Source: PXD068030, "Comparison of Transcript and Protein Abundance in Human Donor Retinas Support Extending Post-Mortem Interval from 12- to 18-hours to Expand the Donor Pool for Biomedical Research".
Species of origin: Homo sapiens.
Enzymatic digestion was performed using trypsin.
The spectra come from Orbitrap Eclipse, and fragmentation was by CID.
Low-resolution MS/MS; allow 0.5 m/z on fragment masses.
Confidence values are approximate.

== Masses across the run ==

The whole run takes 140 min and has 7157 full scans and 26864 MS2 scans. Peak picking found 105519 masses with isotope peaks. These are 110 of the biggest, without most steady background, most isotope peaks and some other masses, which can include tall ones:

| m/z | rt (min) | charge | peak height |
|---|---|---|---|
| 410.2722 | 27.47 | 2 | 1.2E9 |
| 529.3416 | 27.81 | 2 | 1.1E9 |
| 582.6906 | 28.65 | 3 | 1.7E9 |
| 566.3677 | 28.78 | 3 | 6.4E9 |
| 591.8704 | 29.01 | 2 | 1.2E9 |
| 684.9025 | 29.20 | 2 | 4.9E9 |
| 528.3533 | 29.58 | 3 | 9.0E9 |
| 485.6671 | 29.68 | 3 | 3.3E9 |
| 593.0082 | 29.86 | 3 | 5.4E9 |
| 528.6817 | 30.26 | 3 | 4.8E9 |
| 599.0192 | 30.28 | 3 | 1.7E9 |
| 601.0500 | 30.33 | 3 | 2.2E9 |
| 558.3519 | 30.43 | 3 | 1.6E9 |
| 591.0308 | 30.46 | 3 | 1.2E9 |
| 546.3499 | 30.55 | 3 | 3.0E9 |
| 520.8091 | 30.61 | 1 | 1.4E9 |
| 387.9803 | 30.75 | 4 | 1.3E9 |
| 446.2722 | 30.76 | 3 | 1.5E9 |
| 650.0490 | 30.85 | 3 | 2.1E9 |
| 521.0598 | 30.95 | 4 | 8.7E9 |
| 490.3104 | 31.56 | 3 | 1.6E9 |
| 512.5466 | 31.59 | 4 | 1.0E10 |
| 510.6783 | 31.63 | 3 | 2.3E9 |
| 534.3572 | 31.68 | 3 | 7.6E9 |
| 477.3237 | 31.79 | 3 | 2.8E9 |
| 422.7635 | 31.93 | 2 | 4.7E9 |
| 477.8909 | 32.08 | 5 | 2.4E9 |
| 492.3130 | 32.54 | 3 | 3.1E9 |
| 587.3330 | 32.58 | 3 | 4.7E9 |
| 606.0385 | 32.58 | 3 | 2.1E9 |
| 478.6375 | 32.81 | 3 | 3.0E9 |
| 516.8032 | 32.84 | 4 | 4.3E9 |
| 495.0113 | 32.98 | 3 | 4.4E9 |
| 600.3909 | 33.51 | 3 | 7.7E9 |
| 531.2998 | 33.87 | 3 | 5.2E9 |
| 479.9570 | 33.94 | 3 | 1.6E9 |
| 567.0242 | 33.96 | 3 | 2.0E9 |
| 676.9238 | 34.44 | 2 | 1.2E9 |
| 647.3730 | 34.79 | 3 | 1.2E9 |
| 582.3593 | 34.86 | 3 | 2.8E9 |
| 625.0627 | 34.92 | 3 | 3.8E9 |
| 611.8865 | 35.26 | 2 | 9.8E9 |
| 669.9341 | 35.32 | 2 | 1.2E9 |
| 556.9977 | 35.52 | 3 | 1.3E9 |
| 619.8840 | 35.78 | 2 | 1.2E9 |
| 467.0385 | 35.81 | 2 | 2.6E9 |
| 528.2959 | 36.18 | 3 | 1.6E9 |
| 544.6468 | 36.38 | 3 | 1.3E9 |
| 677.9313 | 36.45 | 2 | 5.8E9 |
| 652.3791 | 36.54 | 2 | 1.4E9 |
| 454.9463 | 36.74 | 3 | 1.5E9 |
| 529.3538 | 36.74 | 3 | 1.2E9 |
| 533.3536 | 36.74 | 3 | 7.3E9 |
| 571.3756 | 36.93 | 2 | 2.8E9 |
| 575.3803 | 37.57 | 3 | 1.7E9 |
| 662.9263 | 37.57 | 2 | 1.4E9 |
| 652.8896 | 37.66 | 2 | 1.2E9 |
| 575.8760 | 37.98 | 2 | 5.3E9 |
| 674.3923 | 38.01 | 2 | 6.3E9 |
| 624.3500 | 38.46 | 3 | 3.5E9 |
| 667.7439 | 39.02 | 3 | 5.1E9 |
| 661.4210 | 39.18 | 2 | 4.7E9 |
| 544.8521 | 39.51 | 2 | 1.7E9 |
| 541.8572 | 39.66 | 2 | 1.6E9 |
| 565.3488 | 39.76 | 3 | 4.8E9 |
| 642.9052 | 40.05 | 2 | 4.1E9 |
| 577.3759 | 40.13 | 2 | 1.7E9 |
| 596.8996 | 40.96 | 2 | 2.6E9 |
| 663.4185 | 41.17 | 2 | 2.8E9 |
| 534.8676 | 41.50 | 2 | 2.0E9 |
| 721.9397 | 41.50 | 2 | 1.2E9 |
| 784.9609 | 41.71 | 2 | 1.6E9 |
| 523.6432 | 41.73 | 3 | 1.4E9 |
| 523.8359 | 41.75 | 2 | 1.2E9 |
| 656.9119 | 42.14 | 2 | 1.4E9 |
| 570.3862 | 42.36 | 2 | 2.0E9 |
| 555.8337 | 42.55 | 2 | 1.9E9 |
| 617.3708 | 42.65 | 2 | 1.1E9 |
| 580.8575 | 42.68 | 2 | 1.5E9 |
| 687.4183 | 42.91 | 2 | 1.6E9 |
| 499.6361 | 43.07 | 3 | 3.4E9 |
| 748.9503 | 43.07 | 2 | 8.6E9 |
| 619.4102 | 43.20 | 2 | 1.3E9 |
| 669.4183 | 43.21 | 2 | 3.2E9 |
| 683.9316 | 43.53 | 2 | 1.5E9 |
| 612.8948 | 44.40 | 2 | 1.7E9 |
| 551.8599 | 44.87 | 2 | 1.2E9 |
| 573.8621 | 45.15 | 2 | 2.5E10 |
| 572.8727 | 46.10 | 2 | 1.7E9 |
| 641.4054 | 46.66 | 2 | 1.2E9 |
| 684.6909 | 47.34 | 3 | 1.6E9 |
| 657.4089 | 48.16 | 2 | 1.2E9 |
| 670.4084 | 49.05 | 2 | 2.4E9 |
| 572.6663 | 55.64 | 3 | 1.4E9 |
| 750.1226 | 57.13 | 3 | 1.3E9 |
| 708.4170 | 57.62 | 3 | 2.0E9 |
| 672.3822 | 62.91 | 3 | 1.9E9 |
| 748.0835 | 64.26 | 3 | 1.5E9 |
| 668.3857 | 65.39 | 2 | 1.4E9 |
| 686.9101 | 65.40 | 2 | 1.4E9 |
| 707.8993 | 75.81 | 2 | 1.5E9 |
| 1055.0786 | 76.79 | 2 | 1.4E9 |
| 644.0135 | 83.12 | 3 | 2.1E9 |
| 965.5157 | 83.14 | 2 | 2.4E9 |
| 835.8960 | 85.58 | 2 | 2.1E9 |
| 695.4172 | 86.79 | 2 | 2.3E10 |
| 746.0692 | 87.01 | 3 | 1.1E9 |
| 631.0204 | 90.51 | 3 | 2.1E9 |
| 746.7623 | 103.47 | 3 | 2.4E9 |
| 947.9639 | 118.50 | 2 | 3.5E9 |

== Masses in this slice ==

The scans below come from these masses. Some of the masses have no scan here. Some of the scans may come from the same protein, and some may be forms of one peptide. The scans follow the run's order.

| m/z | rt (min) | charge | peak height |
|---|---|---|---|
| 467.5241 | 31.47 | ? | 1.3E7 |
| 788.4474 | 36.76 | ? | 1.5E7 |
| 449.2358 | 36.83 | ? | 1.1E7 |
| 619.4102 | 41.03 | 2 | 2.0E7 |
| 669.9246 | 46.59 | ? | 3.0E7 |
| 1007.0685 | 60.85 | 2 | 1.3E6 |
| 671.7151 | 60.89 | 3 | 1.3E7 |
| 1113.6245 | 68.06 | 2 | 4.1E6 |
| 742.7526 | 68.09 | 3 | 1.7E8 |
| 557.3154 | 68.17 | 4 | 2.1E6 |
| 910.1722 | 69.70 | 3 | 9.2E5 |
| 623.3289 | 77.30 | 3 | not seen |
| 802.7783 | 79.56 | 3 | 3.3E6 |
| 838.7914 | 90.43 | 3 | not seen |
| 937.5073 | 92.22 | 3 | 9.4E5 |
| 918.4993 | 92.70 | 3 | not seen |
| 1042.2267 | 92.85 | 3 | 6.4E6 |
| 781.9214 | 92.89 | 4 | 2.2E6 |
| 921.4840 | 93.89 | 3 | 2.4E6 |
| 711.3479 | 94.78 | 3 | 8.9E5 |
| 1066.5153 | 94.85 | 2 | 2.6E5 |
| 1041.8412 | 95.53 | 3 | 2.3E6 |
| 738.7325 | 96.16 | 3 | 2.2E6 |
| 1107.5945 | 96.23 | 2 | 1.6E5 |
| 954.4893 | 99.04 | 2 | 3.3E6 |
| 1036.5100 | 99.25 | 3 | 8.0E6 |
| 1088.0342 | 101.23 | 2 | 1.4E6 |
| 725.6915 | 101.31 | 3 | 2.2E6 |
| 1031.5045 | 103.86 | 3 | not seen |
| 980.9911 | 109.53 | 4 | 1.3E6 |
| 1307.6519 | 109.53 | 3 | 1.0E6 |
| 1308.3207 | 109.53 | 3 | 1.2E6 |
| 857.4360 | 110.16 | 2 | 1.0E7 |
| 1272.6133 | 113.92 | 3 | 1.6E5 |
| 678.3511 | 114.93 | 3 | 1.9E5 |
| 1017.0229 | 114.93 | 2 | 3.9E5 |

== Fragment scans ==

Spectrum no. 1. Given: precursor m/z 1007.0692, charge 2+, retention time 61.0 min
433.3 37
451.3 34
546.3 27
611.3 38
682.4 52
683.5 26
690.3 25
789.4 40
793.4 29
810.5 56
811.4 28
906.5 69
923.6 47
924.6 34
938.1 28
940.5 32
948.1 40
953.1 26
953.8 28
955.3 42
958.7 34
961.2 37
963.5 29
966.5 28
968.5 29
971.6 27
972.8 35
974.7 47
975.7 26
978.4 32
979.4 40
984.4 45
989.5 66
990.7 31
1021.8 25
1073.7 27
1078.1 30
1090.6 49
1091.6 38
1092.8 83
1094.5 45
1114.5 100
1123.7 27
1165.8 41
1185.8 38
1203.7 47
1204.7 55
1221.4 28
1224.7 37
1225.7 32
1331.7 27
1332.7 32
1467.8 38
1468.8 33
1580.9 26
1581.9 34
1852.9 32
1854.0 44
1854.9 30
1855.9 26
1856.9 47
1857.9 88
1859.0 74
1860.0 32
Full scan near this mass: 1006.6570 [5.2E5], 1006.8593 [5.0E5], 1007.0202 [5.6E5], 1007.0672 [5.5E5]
Sequence: (+304.21)-QIGSVTEAIQAC(+57.02)K(+304.21) (99%)
Peak identities:
b(1) 433.3
y(1) 451.3
b(2) 546.3
y(2) 611.3
y(3) 682.4
y(3) isotope 683.5
b(4) 690.3
b(5) 789.4
y(4)-NH3 793.4
y(4) 810.5
y(4) isotope 811.4
y(5) 923.6
y(5) isotope 924.6
b(8)-NH3 1073.7
b(8) 1090.6
b(8) isotope 1091.6
y(7) 1123.7
b(9) 1203.7
y(8) 1224.7
y(8) isotope 1225.7
b(10) 1331.7
y(11) 1467.8
y(11) isotope 1468.8
y(12) 1580.9

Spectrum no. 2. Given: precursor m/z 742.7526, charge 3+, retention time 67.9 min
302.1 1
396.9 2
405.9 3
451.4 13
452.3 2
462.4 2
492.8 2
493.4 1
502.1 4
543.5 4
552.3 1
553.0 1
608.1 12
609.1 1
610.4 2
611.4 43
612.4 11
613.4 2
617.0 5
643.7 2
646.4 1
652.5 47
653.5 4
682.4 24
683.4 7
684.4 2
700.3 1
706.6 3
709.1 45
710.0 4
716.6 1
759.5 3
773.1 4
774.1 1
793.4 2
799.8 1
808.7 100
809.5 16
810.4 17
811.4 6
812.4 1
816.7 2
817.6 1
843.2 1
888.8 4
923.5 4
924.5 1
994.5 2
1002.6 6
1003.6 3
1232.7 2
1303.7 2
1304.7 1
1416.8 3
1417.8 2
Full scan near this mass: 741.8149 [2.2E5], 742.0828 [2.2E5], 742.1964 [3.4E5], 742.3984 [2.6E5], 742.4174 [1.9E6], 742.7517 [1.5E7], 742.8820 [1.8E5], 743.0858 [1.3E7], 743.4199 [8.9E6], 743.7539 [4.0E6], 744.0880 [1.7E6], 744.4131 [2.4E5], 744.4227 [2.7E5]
Compared with scan 1, this peptide measures about 213.11 Da heavier. Shared peaks include that scan's y(1), y(2), y(3), y(4) and y(5). Shifted by that mass: that scan's b(1) to 646.4 (b(3) here), b(2) to 759.5 (b(4) here), b(5) to 1002.6 (b(7) here), b(8) to 1303.7 (b(10) here), b(9) to 1416.8 (b(11) here).
Sequence: (+304.21)-VNQIGSVTEAIQAC(+57.02)K(+304.21) (99%)
Peak identities:
y(4)++ 405.9
y(1) 451.4
y(1) isotope 452.3
b(7)-H2O++ 492.8
b(8)-H2O++ 543.5
b(9)-H2O++ 608.1
y(2) 611.4
y(2) isotope 612.4
b(9)++ 617.0
b(3) 646.4
b(10)++ 652.5
y(3) 682.4
y(3) isotope 683.4
b(11)++ 709.1
b(4) 759.5
b(12)++ 773.1
y(4)-NH3 793.4
b(13)++ 808.7
y(4) 810.4
y(4) isotope 811.4
b(14)++ 888.8
y(5) 923.5
y(5) isotope 924.5
b(7) 1002.6
b(7) isotope 1003.6
b(9) 1232.7
b(10) 1303.7
b(10) isotope 1304.7
b(11) 1416.8
b(11) isotope 1417.8

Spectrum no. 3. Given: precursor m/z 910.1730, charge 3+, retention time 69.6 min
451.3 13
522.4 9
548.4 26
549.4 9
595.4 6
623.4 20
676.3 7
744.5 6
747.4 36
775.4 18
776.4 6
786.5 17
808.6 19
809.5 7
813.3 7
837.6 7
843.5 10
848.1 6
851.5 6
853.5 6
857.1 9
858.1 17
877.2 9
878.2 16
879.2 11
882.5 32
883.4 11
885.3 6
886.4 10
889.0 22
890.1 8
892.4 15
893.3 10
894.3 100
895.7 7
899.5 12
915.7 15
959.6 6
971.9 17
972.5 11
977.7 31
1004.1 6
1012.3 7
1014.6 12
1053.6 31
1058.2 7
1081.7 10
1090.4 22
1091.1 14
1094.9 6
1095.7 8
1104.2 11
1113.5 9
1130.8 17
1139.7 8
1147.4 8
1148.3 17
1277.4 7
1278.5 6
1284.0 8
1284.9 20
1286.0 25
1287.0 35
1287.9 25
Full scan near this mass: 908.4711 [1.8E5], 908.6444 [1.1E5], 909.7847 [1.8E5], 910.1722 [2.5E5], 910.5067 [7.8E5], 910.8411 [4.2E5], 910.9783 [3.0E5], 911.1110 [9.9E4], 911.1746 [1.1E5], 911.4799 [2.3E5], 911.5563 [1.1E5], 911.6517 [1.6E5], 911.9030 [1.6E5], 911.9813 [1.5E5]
Sequence: (+304.21)-EILDSRGNPTVEVDLYTAK(+304.21) (99%)
Peak identities:
y(1) 451.3
y(2) 522.4
b(8)++ 595.4
y(3) 623.4
a(4) 747.4
b(4) 775.4
b(4) isotope 776.4
y(4) 786.5
b(12)++ 808.6
b(13)++ 858.1
y(5) 899.5
b(14)++ 915.7
y(15)++ 977.7
y(6) 1014.6
b(16)++ 1053.6
b(17)++ 1104.2
y(7) 1113.5
b(18)-H2O++ 1130.8
y(18)++ 1148.3

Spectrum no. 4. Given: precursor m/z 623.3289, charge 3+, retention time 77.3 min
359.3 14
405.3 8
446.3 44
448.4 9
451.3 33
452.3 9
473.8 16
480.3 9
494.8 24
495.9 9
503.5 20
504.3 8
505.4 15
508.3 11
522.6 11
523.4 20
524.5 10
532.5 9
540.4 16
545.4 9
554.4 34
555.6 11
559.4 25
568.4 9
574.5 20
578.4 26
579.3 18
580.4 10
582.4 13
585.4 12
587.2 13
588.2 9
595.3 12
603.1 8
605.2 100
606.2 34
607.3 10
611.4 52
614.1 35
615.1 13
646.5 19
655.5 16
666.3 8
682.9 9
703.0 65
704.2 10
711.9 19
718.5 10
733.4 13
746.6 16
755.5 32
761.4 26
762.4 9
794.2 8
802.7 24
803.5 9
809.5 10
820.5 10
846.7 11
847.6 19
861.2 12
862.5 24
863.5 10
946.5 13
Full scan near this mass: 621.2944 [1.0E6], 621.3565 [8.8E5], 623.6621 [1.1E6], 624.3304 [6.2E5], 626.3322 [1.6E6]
Sequence: (+304.21)-AELDSWTDSISLAR (99%)
Peak identities:
y(3) 359.3
y(4) 446.3
b(2) 505.4
b(7)++ 554.4
y(5) 559.4
y(10)++ 568.4
y(6) or b(9)-H2O++ 646.5
b(9)++ 655.5
b(10)-H2O++ 703.0
b(10)++ 711.9
b(4) 733.4
b(11)++ 755.5
y(7) 761.4
y(7) isotope 762.4
b(5) 820.5
b(13)++ 847.6
y(8) 862.5
y(8) isotope 863.5

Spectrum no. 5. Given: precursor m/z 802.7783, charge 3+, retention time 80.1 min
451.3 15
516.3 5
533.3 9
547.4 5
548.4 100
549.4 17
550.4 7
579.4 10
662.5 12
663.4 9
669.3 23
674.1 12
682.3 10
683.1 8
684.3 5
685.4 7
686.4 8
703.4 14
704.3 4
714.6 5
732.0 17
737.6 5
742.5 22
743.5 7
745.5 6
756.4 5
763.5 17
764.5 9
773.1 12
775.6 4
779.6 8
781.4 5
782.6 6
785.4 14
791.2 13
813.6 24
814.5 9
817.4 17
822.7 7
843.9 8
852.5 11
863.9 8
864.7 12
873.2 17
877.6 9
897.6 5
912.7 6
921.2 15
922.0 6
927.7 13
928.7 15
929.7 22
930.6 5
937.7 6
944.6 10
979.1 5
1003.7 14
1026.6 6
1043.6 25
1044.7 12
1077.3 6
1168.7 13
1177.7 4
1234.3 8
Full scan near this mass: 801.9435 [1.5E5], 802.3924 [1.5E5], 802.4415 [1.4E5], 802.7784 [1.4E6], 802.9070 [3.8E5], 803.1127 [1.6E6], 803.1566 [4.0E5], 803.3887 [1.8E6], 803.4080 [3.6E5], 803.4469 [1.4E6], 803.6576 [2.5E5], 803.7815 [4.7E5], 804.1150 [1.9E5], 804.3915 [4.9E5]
Sequence: FTANVGIQIVGDDLTVTNPK(+304.21) (90%)
Peak identities:
y(1) 451.3
b(5)-NH3 516.3
b(5) 533.3
y(2) 548.4
y(2) isotope 549.4
y(3) 662.5
y(10)++ 682.3
b(7)-H2O 685.4
b(7)-NH3 686.4
b(7) 703.4
b(7) isotope 704.3
y(11)++ 732.0
y(4)-H2O 745.5
y(4) 763.5
y(4) isotope 764.5
b(15)++ 773.1
y(12)-H2O++ 779.6
b(16)-H2O++ 813.6
b(16)++ 822.7
y(13)++ 852.5
b(17)++ 873.2
b(18)-H2O++ 921.2
y(15)-H2O++ 928.7
y(15)++ 937.7
b(9) 944.6
b(10)-NH3 1026.6
b(10) 1043.6
b(10) isotope 1044.7

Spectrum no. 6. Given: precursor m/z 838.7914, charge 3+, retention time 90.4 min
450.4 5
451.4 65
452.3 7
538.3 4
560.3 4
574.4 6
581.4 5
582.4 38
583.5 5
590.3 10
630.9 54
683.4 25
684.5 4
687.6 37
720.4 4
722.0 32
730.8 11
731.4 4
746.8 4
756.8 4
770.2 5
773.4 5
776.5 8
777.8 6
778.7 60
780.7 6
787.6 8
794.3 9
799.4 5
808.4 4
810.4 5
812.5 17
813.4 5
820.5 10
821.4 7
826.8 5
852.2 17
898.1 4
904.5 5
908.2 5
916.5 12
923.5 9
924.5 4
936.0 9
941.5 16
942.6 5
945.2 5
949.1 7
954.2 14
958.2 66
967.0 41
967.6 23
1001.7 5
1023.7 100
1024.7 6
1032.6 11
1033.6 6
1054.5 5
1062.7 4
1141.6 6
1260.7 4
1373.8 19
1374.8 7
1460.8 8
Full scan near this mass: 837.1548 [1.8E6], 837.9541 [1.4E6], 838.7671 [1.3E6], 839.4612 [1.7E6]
Sequence: (+304.21)-TQEIQENLLSLEETMK(+304.21) (99%)
Peak identities:
y(1) 451.4
y(1) isotope 452.3
y(2) 582.4
y(2) isotope 583.5
b(8)++ 630.9
y(3) 683.4
b(9)++ 687.6
b(10)-H2O++ 722.0
b(10)++ 730.8
b(4) 776.5
b(11)-H2O++ 778.7
b(11)++ 787.6
y(4) 812.5
y(4) isotope 813.4
b(12)++ 852.2
b(5) 904.5
b(13)++ 916.5
y(5)-H2O 923.5
y(5) 941.5
y(5) isotope 942.6
b(14)-H2O++ 958.2
b(14)++ 967.0
b(15)-H2O++ 1023.7
b(15)++ 1032.6
y(6) 1054.5
y(7) 1141.6
b(8) 1260.7
b(9) 1373.8
b(9) isotope 1374.8
b(10) 1460.8

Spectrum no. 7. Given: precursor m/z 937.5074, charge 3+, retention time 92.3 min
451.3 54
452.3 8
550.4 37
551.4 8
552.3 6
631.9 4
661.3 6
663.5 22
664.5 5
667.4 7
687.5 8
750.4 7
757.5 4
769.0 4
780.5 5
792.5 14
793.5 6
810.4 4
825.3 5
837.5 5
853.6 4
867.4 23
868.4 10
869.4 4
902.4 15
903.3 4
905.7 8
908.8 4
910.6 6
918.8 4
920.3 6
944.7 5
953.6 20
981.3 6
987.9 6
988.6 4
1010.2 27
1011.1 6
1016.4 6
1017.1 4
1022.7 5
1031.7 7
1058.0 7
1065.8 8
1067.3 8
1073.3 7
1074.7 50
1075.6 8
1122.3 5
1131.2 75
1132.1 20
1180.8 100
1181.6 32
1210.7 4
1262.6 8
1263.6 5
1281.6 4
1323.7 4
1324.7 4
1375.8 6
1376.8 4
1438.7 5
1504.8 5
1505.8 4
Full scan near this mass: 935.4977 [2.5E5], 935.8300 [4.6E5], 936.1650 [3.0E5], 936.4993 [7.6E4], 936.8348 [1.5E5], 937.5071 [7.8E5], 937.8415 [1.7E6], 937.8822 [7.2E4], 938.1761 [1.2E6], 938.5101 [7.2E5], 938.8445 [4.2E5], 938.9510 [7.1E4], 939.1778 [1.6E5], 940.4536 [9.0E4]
Sequence: (+304.21)-GDEGGFAPNILENSEALELVK(+304.21) (90%)
Peak identities:
y(1) 451.3
y(1) isotope 452.3
y(2) 550.4
y(2) isotope 551.4
b(10)++ 631.9
y(3) 663.5
y(3) isotope 664.5
y(4) 792.5
y(4) isotope 793.5
b(6) 867.4
b(6) isotope 868.4
y(5) 905.7
b(16)++ 953.6
b(17)++ 1010.2
y(17)++ or b(18)++ 1074.7
b(19)++ 1131.2
b(20)++ 1180.8
b(10) 1262.6
b(10) isotope 1263.6
b(11) 1375.8
b(11) isotope 1376.8
b(12) 1504.8
b(12) isotope 1505.8

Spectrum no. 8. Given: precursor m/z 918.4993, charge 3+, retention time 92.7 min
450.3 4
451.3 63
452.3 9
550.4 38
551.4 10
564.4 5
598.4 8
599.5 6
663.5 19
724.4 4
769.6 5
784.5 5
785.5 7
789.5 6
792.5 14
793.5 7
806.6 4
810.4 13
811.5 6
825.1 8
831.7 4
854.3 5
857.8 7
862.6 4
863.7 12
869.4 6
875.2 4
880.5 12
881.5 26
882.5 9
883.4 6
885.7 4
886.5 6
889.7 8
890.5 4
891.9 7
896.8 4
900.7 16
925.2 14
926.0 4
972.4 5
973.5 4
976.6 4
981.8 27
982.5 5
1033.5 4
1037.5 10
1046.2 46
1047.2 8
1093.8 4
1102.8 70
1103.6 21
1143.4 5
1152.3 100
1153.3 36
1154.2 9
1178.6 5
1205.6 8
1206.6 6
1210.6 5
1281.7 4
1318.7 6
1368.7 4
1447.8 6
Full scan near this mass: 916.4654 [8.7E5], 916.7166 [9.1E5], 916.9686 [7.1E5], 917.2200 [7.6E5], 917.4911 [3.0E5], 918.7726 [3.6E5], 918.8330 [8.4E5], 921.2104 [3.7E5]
Against scan 7, this peptide measures about 57.02 Da lighter. Recurring here: scan 7's y(1), y(2), y(3) and y(4). Shifted by that mass, divided by the ion's charge: scan 7's b(6) to 810.4 (b(5) here), b(10) to 1205.6 (b(9) here), b(11) to 1318.7 (b(10) here), b(12) to 1447.8 (b(11) here), b(16)++ to 925.2 (b(15)++ here).
Sequence: (+304.21)-DEGGFAPNILENSEALELVK(+304.21) (99%)
Peak identities:
y(1) 451.3
y(1) isotope 452.3
y(2) 550.4
y(2) isotope 551.4
y(3) 663.5
b(11)++ 724.4
y(4) 792.5
y(4) isotope 793.5
b(5) 810.4
b(5) isotope 811.5
b(13)++ 825.1
y(12)++ 831.7
b(14)-H2O++ 880.5
b(6) 881.5
b(6) isotope 882.5
b(15)++ 925.2
y(6) 976.6
b(16)++ 981.8
y(16)++ or b(17)++ 1046.2
b(18)++ 1102.8
b(19)++ 1152.3
b(9) 1205.6
b(9) isotope 1206.6
b(10) 1318.7
b(11) 1447.8

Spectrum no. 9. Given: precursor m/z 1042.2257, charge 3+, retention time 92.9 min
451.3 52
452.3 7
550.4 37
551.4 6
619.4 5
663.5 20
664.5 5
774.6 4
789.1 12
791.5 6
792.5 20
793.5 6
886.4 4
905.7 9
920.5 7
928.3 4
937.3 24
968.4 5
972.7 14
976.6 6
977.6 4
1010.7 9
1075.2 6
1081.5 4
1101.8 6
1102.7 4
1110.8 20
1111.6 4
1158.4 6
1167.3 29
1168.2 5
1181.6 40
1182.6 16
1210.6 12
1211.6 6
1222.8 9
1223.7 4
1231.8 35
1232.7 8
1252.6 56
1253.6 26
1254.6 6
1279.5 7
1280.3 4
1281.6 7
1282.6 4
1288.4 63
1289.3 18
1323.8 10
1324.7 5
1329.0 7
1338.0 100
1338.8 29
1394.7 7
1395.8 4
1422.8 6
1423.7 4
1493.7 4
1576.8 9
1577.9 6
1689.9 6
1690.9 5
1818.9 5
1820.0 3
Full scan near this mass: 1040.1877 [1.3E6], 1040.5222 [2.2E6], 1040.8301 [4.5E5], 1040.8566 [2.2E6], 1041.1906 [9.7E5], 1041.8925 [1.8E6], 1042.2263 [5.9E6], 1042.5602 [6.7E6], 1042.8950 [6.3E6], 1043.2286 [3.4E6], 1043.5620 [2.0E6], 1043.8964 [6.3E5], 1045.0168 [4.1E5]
Compared with scan 7, the neutral mass is about 314.15 Da heavier. Recurring here: that scan's y(1), y(2), y(3), y(4) and y(5). Shifted by that mass, divided by the ion's charge: that scan's b(6) to 1181.6 (b(9) here), b(10) to 1576.8 (b(13) here), b(10)++ to 789.1 (b(13)++ here), b(11) to 1689.9 (b(14) here), b(12) to 1818.9 (b(15) here).
Sequence: (+304.21)-TNVGDEGGFAPNILENSEALELVK(+304.21) (99%)
Peak identities:
y(1) 451.3
y(1) isotope 452.3
y(2) 550.4
y(2) isotope 551.4
b(3) 619.4
y(3) 663.5
y(3) isotope 664.5
b(13)++ 789.1
b(5) 791.5
y(4) 792.5
y(4) isotope 793.5
y(5) 905.7
b(6) 920.5
y(14)++ 937.3
y(15)++ 972.7
y(6) 976.6
b(17)++ 1010.7
b(19)++ 1110.8
b(20)++ 1167.3
b(9) 1181.6
b(9) isotope 1182.6
b(21)-H2O++ 1222.8
b(21)++ 1231.8
b(10) 1252.6
b(22)++ 1288.4
b(23)++ 1338.0
b(13) 1576.8
b(13) isotope 1577.9
b(14) 1689.9
b(14) isotope 1690.9
b(15) 1818.9
b(15) isotope 1820.0

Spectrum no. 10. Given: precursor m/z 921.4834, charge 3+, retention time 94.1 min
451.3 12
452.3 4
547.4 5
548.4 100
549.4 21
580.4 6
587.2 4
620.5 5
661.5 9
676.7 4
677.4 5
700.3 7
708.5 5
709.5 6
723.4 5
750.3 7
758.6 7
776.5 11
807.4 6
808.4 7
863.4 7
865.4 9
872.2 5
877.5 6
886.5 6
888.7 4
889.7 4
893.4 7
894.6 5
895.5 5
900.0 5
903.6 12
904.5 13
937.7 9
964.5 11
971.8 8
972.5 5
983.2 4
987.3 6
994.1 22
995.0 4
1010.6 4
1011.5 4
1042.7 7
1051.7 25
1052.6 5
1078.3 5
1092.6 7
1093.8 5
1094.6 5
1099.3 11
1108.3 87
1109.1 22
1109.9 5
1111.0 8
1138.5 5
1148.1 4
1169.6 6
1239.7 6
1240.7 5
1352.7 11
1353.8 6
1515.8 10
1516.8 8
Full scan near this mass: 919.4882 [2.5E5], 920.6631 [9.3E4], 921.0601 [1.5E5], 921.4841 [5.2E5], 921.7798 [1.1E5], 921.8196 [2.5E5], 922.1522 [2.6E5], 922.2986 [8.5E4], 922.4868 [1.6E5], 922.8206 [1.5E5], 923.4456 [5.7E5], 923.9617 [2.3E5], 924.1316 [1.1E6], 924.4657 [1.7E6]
Sequence: (+304.21)-DSDGSVVQFLYGEDGLDIPK(+304.21) (99%)
Peak identities:
y(1) 451.3
y(1) isotope 452.3
y(2) 548.4
y(2) isotope 549.4
y(3) 661.5
y(4) 776.5
b(6) 865.4
b(15)++ 937.7
b(7) 964.5
b(16)++ 994.1
b(17)++ 1051.7
b(8) 1092.6
b(18)-H2O++ 1099.3
b(18)++ 1108.3
b(9) 1239.7
b(9) isotope 1240.7
b(10) 1352.7
b(10) isotope 1353.8
b(11) 1515.8
b(11) isotope 1516.8

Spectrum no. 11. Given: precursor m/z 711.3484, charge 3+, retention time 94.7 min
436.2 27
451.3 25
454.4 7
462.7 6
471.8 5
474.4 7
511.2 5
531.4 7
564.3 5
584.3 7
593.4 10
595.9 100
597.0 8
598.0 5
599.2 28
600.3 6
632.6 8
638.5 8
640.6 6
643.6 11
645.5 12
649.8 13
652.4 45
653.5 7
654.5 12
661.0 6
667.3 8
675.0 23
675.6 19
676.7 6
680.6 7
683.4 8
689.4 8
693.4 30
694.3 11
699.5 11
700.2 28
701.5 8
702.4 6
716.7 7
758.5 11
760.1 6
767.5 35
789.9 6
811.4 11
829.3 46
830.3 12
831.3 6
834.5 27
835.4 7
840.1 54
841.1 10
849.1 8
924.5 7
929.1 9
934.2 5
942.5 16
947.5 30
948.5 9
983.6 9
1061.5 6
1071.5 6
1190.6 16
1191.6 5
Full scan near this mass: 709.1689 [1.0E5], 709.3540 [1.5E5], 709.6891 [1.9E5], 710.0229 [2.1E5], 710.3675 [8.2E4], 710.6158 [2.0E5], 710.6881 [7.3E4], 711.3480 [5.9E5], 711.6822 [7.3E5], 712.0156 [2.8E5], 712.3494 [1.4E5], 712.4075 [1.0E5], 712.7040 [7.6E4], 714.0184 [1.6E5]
Sequence: (+304.21)-LDN(+0.98)WLNELETYC(+57.02)TR (95%)
Peak identities:
y(3) 436.2
y(7)-H2O++ 462.7
y(7)++ 471.8
y(9)++ 593.4
b(7)++ 595.9
y(4) 599.2
y(4) isotope 600.3
y(10)++ 649.8
b(8)++ 652.4
y(5) 700.2
b(10)-H2O++ 758.5
b(10)++ 767.5
y(6)-H2O 811.4
y(6) 829.3
y(6) isotope 830.3
b(4) 834.5
b(4) isotope 835.4
b(11)-H2O++ 840.1
b(11)++ or y(13)-H2O++ 849.1
b(12)++ 929.1
y(7) 942.5
b(5) 947.5
b(5) isotope 948.5
b(6) 1061.5
y(8) 1071.5
b(7) 1190.6
b(7) isotope 1191.6

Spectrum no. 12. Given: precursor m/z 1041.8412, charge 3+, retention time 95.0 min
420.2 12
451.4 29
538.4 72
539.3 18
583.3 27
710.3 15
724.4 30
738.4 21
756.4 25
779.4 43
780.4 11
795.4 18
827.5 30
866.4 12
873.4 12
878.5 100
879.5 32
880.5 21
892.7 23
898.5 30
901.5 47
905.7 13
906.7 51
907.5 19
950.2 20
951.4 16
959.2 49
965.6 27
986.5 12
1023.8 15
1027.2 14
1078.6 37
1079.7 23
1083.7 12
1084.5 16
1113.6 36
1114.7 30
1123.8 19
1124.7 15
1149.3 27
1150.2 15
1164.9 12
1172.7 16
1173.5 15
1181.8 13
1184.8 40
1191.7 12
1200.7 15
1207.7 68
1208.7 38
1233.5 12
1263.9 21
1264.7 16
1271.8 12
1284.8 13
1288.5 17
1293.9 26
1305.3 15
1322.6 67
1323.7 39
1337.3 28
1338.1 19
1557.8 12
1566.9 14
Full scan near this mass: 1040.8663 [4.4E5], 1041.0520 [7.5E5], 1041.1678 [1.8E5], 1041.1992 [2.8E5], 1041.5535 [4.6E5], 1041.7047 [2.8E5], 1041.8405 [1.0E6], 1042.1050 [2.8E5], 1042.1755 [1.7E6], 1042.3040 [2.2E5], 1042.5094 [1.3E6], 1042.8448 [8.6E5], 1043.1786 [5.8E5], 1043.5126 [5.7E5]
Sequence: (+304.21)-DYPVVSIEDPFDQDDWAAW(+31.99)SK(+304.21) (85%)
Peak identities:
b(1) 420.2
y(1) 451.4
y(2) 538.4
y(2) isotope 539.3
b(2) 583.3
b(10)++ 710.3
y(3)-H2O 738.4
y(3) 756.4
b(4) or y(10)++ 779.4
y(4) 827.5
b(5) 878.5
b(5) isotope 879.5
y(5) 898.5
y(12)++ 901.5
b(13)++ 905.7
y(13)++ 959.2
b(6) 965.6
y(14)++ 1023.8
b(7) 1078.6
b(7) isotope 1079.7
y(6) 1084.5
b(16)++ 1113.6
y(16)++ 1123.8
b(17)++ 1149.3
b(18)++ 1184.8
b(8) 1207.7
b(8) isotope 1208.7
b(19)-H2O++ 1284.8
b(19)++ 1293.9
b(9) 1322.6
b(9) isotope 1323.7
b(20)++ 1337.3
y(10) 1557.8
b(11) 1566.9

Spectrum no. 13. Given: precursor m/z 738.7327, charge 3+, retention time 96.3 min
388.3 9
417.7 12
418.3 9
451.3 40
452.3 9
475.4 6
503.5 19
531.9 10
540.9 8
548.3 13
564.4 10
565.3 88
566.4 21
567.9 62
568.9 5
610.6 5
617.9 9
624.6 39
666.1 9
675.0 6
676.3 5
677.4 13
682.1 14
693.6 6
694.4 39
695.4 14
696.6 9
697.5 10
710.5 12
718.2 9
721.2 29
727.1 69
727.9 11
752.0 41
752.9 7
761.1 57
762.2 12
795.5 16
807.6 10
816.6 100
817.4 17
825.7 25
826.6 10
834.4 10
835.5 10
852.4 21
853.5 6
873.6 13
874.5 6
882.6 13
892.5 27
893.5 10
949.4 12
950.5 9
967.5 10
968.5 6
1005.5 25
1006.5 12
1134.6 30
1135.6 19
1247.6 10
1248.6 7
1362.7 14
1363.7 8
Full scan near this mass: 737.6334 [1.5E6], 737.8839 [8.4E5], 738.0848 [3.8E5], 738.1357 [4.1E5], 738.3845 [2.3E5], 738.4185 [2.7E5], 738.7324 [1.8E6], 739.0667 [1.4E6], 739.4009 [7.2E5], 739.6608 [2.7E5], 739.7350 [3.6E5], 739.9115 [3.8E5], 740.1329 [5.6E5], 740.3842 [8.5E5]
Sequence: (+304.21)-LDN(+0.98)LMLELDGTENK(+304.21) (90%)
Peak identities:
b(1) 418.3
y(1) 451.3
y(1) isotope 452.3
b(6)++ 503.5
y(7)-H2O++ 531.9
y(7)++ 540.9
y(2)-NH3 548.3
y(2) 565.3
y(2) isotope 566.4
b(7)++ 567.9
b(8)++ 624.6
y(3)-H2O 676.3
b(9)++ 682.1
y(3) 694.4
y(3) isotope 695.4
b(10)++ 710.5
y(10)++ 727.1
b(11)-H2O++ 752.0
b(11)++ 761.1
y(4) 795.5
b(12)-H2O++ 816.6
b(12)++ 825.7
y(5)-H2O 834.4
y(5) 852.4
y(5) isotope 853.5
b(13)-H2O++ 873.6
b(13)++ 882.6
b(5) 892.5
b(5) isotope 893.5
y(6)-H2O 949.4
y(6) 967.5
y(6) isotope 968.5
b(6) 1005.5
b(6) isotope 1006.5
b(7) 1134.6
b(7) isotope 1135.6
b(8) 1247.6
b(8) isotope 1248.6
b(9) 1362.7
b(9) isotope 1363.7

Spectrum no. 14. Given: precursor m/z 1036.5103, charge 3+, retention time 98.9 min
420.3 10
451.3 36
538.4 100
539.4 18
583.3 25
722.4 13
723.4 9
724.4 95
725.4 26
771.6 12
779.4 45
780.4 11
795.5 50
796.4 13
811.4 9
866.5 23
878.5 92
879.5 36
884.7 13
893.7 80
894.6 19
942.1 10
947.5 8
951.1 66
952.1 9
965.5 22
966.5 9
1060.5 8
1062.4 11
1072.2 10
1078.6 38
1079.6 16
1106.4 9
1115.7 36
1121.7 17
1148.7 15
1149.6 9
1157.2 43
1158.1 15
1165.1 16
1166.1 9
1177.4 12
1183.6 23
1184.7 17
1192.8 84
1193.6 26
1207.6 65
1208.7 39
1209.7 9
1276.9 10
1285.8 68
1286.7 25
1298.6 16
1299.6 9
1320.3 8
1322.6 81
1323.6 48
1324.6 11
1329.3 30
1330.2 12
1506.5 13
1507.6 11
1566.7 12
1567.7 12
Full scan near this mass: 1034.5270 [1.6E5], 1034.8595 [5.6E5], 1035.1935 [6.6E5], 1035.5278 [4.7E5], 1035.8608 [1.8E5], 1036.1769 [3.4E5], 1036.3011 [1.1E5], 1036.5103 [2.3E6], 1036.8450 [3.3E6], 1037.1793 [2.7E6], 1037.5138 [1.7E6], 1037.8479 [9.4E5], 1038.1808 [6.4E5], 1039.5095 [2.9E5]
Compared with scan 12, the neutral mass is about 15.99 Da lighter. The peaks in common include that scan's b(5), b(6), b(7), b(8), b(9), b(11), y(1) and y(2). Moved by the same mass, divided by the ion's charge: scan 12's b(19)++ to 1285.8, b(20)++ to 1329.3, y(12)++ to 893.7, y(13)++ to 951.1, y(16)++ to 1115.7.
Sequence: (+304.21)-DYPVVSIEDPFDQDDW(+15.99)AAWSK(+304.21) (70%)
Peak identities:
b(1) 420.3
y(1) 451.3
y(2) 538.4
y(2) isotope 539.4
b(2) 583.3
y(3) 724.4
y(3) isotope 725.4
y(10)++ 771.6
b(4) 779.4
b(4) isotope 780.4
y(4) 795.5
y(4) isotope 796.4
y(5) 866.5
b(5) 878.5
b(5) isotope 879.5
y(12)++ 893.7
y(13)-H2O++ 942.1
b(6)-H2O 947.5
y(13)++ 951.1
b(6) 965.5
b(6) isotope 966.5
y(15)++ 1072.2
b(7) 1078.6
b(7) isotope 1079.6
y(16)++ 1115.7
b(16)++ 1121.7
b(17)++ 1157.2
y(17)++ 1165.1
y(7) 1183.6
y(7) isotope 1184.7
b(18)++ 1192.8
b(8) 1207.6
b(8) isotope 1208.7
b(19)++ 1285.8
y(8) 1298.6
y(8) isotope 1299.6
b(20)-H2O++ 1320.3
b(9) 1322.6
b(9) isotope 1323.6
b(20)++ 1329.3
b(11) 1566.7
b(11) isotope 1567.7

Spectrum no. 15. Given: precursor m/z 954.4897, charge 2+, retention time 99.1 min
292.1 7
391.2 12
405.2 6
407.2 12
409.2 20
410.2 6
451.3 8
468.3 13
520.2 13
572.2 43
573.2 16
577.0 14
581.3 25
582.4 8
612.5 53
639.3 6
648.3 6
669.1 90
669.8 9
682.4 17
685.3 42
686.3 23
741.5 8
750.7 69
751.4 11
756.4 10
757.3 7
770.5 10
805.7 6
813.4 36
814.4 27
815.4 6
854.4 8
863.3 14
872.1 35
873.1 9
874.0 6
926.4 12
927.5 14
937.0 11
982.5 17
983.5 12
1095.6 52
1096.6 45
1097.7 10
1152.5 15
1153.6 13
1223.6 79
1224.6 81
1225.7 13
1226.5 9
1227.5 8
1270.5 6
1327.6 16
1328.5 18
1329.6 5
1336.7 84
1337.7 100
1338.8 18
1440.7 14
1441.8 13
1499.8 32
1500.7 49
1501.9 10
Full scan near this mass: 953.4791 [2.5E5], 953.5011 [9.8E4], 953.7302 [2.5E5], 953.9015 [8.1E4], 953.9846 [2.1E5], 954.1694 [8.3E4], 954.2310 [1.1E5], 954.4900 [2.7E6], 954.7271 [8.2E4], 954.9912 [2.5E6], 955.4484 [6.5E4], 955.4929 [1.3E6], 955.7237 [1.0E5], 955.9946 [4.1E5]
Sequence: (+304.21)-YITGDQLGALYQDF (99%)
Peak identities:
y(3)-H2O 391.2
y(3) 409.2
y(3) isotope 410.2
b(1) 468.3
y(4) 572.2
y(4) isotope 573.2
b(2) 581.3
b(2) isotope 582.4
b(3) 682.4
y(5) 685.3
y(5) isotope 686.3
y(6) 756.4
y(7) 813.4
b(5) 854.4
y(8) 926.4
b(6) 982.5
b(6) isotope 983.5
b(7) 1095.6
b(7) isotope 1096.6
b(8) or y(10)-NH3 1152.5
b(9) 1223.6
y(11) 1226.5
y(11) isotope 1227.5
y(12) 1327.6
b(10) 1336.7
y(13) 1440.7
y(13) isotope 1441.8
b(11) 1499.8

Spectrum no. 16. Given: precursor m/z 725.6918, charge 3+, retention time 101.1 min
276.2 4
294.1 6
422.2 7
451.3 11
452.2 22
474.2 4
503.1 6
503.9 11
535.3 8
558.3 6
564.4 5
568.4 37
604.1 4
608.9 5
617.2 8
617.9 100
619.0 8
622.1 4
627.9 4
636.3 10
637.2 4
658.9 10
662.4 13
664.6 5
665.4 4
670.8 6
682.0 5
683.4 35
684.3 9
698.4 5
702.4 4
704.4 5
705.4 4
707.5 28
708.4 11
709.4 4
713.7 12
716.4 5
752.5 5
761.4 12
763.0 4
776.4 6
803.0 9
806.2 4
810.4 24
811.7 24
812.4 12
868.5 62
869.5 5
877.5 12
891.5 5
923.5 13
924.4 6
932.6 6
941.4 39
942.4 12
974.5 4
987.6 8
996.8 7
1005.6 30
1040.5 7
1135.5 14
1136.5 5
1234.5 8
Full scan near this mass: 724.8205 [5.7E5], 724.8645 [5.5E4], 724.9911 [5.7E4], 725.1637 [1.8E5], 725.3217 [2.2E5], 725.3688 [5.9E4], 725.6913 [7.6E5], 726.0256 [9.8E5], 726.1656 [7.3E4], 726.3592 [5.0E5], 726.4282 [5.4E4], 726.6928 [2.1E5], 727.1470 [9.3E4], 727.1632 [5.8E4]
Sequence: (+304.21)-FPLGGDDEVMSSTLQQF (99%)
Peak identities:
y(2)-H2O 276.2
y(2) 294.1
y(3) 422.2
b(1) 452.2
b(7)++ 503.9
y(4) 535.3
b(8)++ 568.4
b(9)-H2O++ 608.9
b(9)++ 617.9
y(5) 636.3
y(5) isotope 637.2
b(3) 662.4
b(10)++ 683.4
b(12)-H2O++ 761.4
b(5) 776.4
y(7) 810.4
b(14)-H2O++ 868.5
b(14)++ 877.5
b(6) 891.5
y(8) or b(15)++ 941.4
b(16)++ 1005.6
y(9) 1040.5
b(8) 1135.5
b(8) isotope 1136.5
b(9) 1234.5

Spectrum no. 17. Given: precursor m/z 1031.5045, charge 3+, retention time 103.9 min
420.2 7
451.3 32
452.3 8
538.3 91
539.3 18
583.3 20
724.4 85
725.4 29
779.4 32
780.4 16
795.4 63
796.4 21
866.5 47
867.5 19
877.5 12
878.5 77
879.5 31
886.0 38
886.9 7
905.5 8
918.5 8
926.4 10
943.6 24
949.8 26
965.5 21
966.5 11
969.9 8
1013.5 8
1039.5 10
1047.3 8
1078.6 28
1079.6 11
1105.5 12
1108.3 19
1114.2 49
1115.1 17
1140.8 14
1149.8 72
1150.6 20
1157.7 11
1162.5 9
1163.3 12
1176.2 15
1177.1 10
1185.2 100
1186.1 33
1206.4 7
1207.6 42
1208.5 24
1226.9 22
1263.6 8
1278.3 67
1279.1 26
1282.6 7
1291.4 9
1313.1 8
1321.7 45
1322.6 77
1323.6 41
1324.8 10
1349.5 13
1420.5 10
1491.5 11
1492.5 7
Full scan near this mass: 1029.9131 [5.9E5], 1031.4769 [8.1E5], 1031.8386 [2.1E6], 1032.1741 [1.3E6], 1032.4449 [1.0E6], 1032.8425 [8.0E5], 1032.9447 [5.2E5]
Compared with scan 12, the neutral mass is about 31.01 Da lighter. Shared peaks include that scan's b(6), b(7), b(8), b(9), b(17)++, b(18)++, y(1) and y(2). Moved by the same mass, divided by the ion's charge: that scan's b(19)++ to 1278.3, b(20)++ to 1321.7, y(12)++ to 886.0, y(13)++ to 943.6, y(16)++ to 1108.3.
Sequence: (+304.21)-DYPVVSIEDPFDQ(+0.98)DDWAAWSK(+304.21) (90%)
Peak identities:
b(1) 420.2
y(1) 451.3
y(1) isotope 452.3
y(2) 538.3
y(2) isotope 539.3
b(2) 583.3
y(3) 724.4
y(3) isotope 725.4
b(4) 779.4
b(4) isotope 780.4
y(4) 795.4
y(4) isotope 796.4
y(5) 866.5
y(5) isotope 867.5
b(5) 878.5
b(5) isotope 879.5
y(12)++ 886.0
y(13)++ 943.6
b(6) 965.5
b(6) isotope 966.5
b(7) 1078.6
b(7) isotope 1079.6
y(16)++ 1108.3
b(16)++ 1114.2
b(17)++ 1149.8
y(17)++ 1157.7
b(18)-H2O++ 1176.2
b(18)++ 1185.2
b(8) 1207.6
b(8) isotope 1208.5
b(19)++ 1278.3
y(8) 1282.6
b(20)++ 1321.7
b(9) 1322.6
b(9) isotope 1323.6

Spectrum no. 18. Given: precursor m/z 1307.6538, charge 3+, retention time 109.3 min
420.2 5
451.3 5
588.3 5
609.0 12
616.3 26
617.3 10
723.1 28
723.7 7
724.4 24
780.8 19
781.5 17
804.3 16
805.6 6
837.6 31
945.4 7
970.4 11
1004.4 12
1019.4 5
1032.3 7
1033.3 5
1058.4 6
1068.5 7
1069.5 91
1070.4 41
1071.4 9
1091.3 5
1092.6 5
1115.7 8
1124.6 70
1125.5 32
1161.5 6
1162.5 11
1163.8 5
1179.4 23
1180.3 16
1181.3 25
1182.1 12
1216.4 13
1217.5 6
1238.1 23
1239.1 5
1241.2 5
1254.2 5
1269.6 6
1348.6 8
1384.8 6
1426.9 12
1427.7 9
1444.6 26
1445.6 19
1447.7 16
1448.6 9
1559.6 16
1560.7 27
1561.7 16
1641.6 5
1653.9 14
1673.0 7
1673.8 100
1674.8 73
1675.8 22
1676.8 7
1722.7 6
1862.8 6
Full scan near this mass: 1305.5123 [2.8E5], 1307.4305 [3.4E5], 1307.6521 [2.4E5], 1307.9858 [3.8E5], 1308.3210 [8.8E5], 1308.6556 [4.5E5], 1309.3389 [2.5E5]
Sequence: (+304.21)-DPVPSGFSAGEVLIPLADEYDPMFPNDYEK(+304.21) (99%)
Peak identities:
b(1) 420.2
y(1) 451.3
a(3) 588.3
y(7)++ 609.0
b(3) 616.3
b(3) isotope 617.3
y(9)++ 723.1
b(12)++ 724.4
y(10)++ or b(13)++ 780.8
b(14)++ 837.6
b(7) 1004.4
y(14)++ 1019.4
y(6) 1069.5
y(6) isotope 1070.4
y(16)-H2O++ 1115.7
y(16)++ 1124.6
b(9) 1162.5
y(17)++ 1181.3
y(7) 1216.4
y(7) isotope 1217.5
y(18)++ 1238.1
b(11) 1348.6
b(24)++ 1426.9
y(9) 1444.6
y(9) isotope 1445.6
b(12) 1447.7
b(12) isotope 1448.6
y(10) 1559.6
b(13) 1560.7
b(13) isotope 1561.7
b(14) 1673.8
b(14) isotope 1674.8
y(11) 1722.7

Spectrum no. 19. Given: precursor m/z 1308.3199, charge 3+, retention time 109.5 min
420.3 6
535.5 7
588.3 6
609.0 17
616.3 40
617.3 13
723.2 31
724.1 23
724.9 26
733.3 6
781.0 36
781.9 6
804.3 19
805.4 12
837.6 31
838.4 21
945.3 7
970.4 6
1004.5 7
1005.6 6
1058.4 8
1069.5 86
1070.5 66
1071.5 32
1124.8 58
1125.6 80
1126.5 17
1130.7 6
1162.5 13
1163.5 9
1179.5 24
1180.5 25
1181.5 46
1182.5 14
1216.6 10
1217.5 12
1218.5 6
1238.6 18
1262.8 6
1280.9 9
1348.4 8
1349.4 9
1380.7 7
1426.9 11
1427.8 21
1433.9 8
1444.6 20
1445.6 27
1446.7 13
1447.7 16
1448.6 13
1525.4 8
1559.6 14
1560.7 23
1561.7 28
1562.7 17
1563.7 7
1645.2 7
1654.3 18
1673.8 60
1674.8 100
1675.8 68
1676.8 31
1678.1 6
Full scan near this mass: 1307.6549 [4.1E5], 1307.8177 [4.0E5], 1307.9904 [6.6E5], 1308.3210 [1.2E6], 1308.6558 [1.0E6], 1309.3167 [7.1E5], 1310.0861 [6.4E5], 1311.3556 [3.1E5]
Sequence: (+304.21)-DPVPSGFSAGEVLIPLADEYDPMFPNDYEK(+304.21) selected as M+2 (50%) or (+304.21)-DPVPSGFSAGEVLIPLADEYDPMFPN(+0.98)DYEK(+304.21) selected as M+1 (40%)
Deamidation and a 13C precursor both add about 1 Da.
Peak identities (top candidate):
a(3) 588.3
y(7)++ 609.0
b(3) 616.3
b(3) isotope 617.3
b(13)++ 781.0
b(7) 1004.5
y(6) 1069.5
y(6) isotope 1070.5
y(16)++ 1124.8
b(9) 1162.5
b(9) isotope 1163.5
b(20)++ or y(17)++ 1181.5
y(7) 1216.6
b(24)++ 1426.9
y(9) 1444.6
b(12) 1447.7
b(12) isotope 1448.6
y(10) 1559.6
b(13) 1560.7
y(25)++ 1561.7
b(14) 1673.8

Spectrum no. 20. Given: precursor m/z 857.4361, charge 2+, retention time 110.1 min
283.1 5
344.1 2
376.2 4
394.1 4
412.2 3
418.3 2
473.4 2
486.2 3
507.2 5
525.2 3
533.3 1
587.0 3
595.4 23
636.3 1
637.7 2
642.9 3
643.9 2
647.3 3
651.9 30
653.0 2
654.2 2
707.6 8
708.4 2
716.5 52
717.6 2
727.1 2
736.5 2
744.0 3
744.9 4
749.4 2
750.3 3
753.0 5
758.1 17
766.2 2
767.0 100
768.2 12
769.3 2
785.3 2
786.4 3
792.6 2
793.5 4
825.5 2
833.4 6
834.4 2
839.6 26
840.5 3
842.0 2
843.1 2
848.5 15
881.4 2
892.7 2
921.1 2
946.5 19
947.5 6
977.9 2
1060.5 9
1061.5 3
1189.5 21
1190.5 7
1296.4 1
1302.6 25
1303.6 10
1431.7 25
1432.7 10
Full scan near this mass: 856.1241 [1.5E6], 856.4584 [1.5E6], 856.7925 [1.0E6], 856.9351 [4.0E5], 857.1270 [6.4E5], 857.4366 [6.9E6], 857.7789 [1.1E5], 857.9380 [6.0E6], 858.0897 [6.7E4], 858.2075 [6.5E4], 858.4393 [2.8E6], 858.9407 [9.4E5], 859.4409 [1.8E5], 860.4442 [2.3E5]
Sequence: (+304.21)-LDNWLNELETY (99%)
Peak identities:
y(2) 283.1
y(3)-H2O 394.1
y(3) 412.2
b(1) 418.3
y(4)-H2O 507.2
y(4) 525.2
b(2) 533.3
b(3) 647.3
y(5) 654.2
y(6)-H2O 750.3
y(6) 768.2
y(6) isotope 769.3
b(4) 833.4
b(4) isotope 834.4
precursor-H2O++ 848.5
y(7) 881.4
b(5) 946.5
b(5) isotope 947.5
b(6) 1060.5
b(6) isotope 1061.5
b(7) 1189.5
b(7) isotope 1190.5
b(8) 1302.6
b(8) isotope 1303.6
b(9) 1431.7
b(9) isotope 1432.7

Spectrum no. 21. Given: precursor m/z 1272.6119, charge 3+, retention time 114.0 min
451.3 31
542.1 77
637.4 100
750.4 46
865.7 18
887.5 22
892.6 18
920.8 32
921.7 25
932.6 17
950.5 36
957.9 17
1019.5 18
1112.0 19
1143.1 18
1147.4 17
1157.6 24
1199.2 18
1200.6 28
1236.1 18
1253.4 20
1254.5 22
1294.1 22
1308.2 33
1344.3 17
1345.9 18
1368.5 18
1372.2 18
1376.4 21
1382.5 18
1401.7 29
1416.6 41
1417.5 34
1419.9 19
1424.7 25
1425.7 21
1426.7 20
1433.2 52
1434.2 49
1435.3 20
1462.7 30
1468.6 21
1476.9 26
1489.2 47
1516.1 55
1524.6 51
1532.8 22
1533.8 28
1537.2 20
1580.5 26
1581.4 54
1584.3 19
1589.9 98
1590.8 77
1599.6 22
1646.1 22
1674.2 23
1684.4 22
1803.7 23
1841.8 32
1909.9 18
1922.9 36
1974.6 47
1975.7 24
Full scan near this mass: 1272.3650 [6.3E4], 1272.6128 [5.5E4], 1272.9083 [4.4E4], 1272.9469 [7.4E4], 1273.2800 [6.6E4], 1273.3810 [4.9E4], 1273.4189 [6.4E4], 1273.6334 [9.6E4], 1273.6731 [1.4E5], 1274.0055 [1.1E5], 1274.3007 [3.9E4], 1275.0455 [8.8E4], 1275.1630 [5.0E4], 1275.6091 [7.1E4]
Sequence: (+304.21)-AGQSSEEEMYNN(+0.98)EEAGPAFEEFLSLIGEK(+304.21) selected as M+1 (55%) or (+304.21)-AGQSSEEEMYN(+0.98)NEEAGPAFEEFLSLIGEK(+304.21) selected as M+1 (20%) or (+304.21)-AGQ(+0.98)SSEEEMYNNEEAGPAFEEFLSLIGEK(+304.21) selected as M+1 (15%)
Peak identities (top candidate):
y(1) 451.3
y(3) 637.4
y(4) 750.4
y(13)++ 892.6
y(14)++ 920.8
y(6)-H2O 932.6
y(6) 950.5
y(18)++ 1143.1
y(19)++ 1200.6
b(21)-H2O++ 1294.1
b(22)++ 1376.4
b(10) 1416.6
b(10) isotope 1417.5
b(23)++ 1433.2
y(25)++ 1584.3
b(26)++ 1589.9
b(28)-H2O++ or b(28)-NH3++ 1674.2

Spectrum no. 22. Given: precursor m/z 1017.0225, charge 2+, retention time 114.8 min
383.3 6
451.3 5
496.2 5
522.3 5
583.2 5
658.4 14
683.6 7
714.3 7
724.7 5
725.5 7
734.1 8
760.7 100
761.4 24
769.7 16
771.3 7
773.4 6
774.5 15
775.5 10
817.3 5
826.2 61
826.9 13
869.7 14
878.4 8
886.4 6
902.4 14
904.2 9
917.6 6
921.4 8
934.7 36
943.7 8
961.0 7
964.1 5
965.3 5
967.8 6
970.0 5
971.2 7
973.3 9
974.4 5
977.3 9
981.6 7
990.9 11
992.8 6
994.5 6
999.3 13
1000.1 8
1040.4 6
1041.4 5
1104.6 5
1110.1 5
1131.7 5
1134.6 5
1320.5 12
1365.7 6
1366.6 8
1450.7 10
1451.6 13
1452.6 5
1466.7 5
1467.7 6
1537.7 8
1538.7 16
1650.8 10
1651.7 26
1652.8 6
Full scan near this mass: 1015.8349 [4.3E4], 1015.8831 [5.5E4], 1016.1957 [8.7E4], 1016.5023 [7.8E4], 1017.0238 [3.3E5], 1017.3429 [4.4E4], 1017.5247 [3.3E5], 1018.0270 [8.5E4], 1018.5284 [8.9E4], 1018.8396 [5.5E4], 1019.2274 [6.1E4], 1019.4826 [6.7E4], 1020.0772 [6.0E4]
Sequence: (+304.21)-SLLGVFEEDATAISNY (85%)
Peak identities:
y(3) 383.3
y(4) 496.2
b(4)-NH3 658.4
b(5) 774.5
b(6) 921.4
y(9)-H2O 965.3
b(10) 1365.7
b(11) 1466.7
b(12) 1537.7
b(13) 1650.8

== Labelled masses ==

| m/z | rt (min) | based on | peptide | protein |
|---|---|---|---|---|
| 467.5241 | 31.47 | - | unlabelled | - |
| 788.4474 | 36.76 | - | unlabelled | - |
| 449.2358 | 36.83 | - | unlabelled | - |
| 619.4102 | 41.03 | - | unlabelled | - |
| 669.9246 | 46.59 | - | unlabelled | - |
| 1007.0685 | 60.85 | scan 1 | (+304.21)-QIGSVTEAIQAC(+57.02)K(+304.21) | ENO2 |
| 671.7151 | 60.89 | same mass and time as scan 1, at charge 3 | (+304.21)-QIGSVTEAIQAC(+57.02)K(+304.21) | ENO2 |
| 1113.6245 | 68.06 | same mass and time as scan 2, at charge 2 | (+304.21)-VNQIGSVTEAIQAC(+57.02)K(+304.21) | ENO2 |
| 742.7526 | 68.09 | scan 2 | (+304.21)-VNQIGSVTEAIQAC(+57.02)K(+304.21) | ENO2 |
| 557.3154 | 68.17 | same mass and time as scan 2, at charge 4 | (+304.21)-VNQIGSVTEAIQAC(+57.02)K(+304.21) | ENO2 |
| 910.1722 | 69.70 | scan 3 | (+304.21)-EILDSRGNPTVEVDLYTAK(+304.21) | ENO2 |
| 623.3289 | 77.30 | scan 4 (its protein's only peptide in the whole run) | (+304.21)-AELDSWTDSISLAR | SPTBN5 (rests on one peptide) |
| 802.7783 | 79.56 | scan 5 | FTANVGIQIVGDDLTVTNPK(+304.21) | ENO2 |
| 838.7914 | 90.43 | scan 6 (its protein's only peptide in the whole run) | (+304.21)-TQEIQENLLSLEETMK(+304.21) | ARHGEF1 (rests on one peptide) |
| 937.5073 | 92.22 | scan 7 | (+304.21)-GDEGGFAPNILENSEALELVK(+304.21) | ENO2 |
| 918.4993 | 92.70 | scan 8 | (+304.21)-DEGGFAPNILENSEALELVK(+304.21) | ENO2 |
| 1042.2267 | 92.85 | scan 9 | (+304.21)-TNVGDEGGFAPNILENSEALELVK(+304.21) | ENO2 |
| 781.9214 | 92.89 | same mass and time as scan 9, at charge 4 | (+304.21)-TNVGDEGGFAPNILENSEALELVK(+304.21) | ENO2 |
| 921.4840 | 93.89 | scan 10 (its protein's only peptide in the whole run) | (+304.21)-DSDGSVVQFLYGEDGLDIPK(+304.21) | POLR1A (rests on one peptide) |
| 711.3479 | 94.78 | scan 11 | (+304.21)-LDN(+0.98)WLNELETYC(+57.02)TR | RAB18 |
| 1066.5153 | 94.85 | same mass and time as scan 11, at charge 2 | (+304.21)-LDN(+0.98)WLNELETYC(+57.02)TR | RAB18 |
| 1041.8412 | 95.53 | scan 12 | (+304.21)-DYPVVSIEDPFDQDDWAAW(+31.99)SK(+304.21) | ENO2 |
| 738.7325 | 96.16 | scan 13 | (+304.21)-LDN(+0.98)LMLELDGTENK(+304.21) | ENO2 |
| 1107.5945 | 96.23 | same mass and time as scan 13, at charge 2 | (+304.21)-LDN(+0.98)LMLELDGTENK(+304.21) | ENO2 |
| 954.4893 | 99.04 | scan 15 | (+304.21)-YITGDQLGALYQDF | ENO2 |
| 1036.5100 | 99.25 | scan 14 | (+304.21)-DYPVVSIEDPFDQDDW(+15.99)AAWSK(+304.21) (uncertain) | ENO2, if the peptide is right |
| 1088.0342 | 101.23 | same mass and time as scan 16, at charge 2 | (+304.21)-FPLGGDDEVMSSTLQQF | APPL1 |
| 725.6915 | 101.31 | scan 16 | (+304.21)-FPLGGDDEVMSSTLQQF | APPL1 |
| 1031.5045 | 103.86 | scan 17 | (+304.21)-DYPVVSIEDPFDQ(+0.98)DDWAAWSK(+304.21) | ENO2 |
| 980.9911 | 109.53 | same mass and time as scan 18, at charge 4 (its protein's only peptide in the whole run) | (+304.21)-DPVPSGFSAGEVLIPLADEYDPMFPNDYEK(+304.21) | RBM17 (rests on one peptide) |
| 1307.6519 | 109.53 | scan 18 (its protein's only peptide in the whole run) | (+304.21)-DPVPSGFSAGEVLIPLADEYDPMFPNDYEK(+304.21) | RBM17 (rests on one peptide) |
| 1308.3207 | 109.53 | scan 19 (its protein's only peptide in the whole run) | (+304.21)-DPVPSGFSAGEVLIPLADEYDPMFPNDYEK(+304.21) selected as M+2 (uncertain) | RBM17 (rests on one peptide) |
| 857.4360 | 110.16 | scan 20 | (+304.21)-LDNWLNELETY | RAB18 |
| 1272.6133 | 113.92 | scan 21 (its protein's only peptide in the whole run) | (+304.21)-AGQSSEEEMYNN(+0.98)EEAGPAFEEFLSLIGEK(+304.21) selected as M+1 (uncertain) | SIPA1L3 (rests on one peptide) |
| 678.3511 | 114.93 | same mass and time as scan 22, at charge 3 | (+304.21)-SLLGVFEEDATAISNY | APPL1 |
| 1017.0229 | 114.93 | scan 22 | (+304.21)-SLLGVFEEDATAISNY | APPL1 |

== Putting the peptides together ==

- Scans 1, 2, 3, 5, 7, 8, 9, 12, 13, 15 and 17: 10 peptides of Gamma-enolase (ENO2, P09104). These scans cover residues 10-28, 90-103, 205-228, 270-283, 286-326 and 344-358 of its 434 residues. Scan 14 may belong here too.
- Scans 11 and 20: 2 peptides of Ras-related protein Rab-18 (RAB18, Q9NP72). These scans cover residues 99-112 of its 206 residues.
- Scans 16 and 22: 2 peptides of DCC-interacting protein 13-alpha (APPL1, Q9UKG1). These scans cover residues 21-36 and 73-89 of its 709 residues.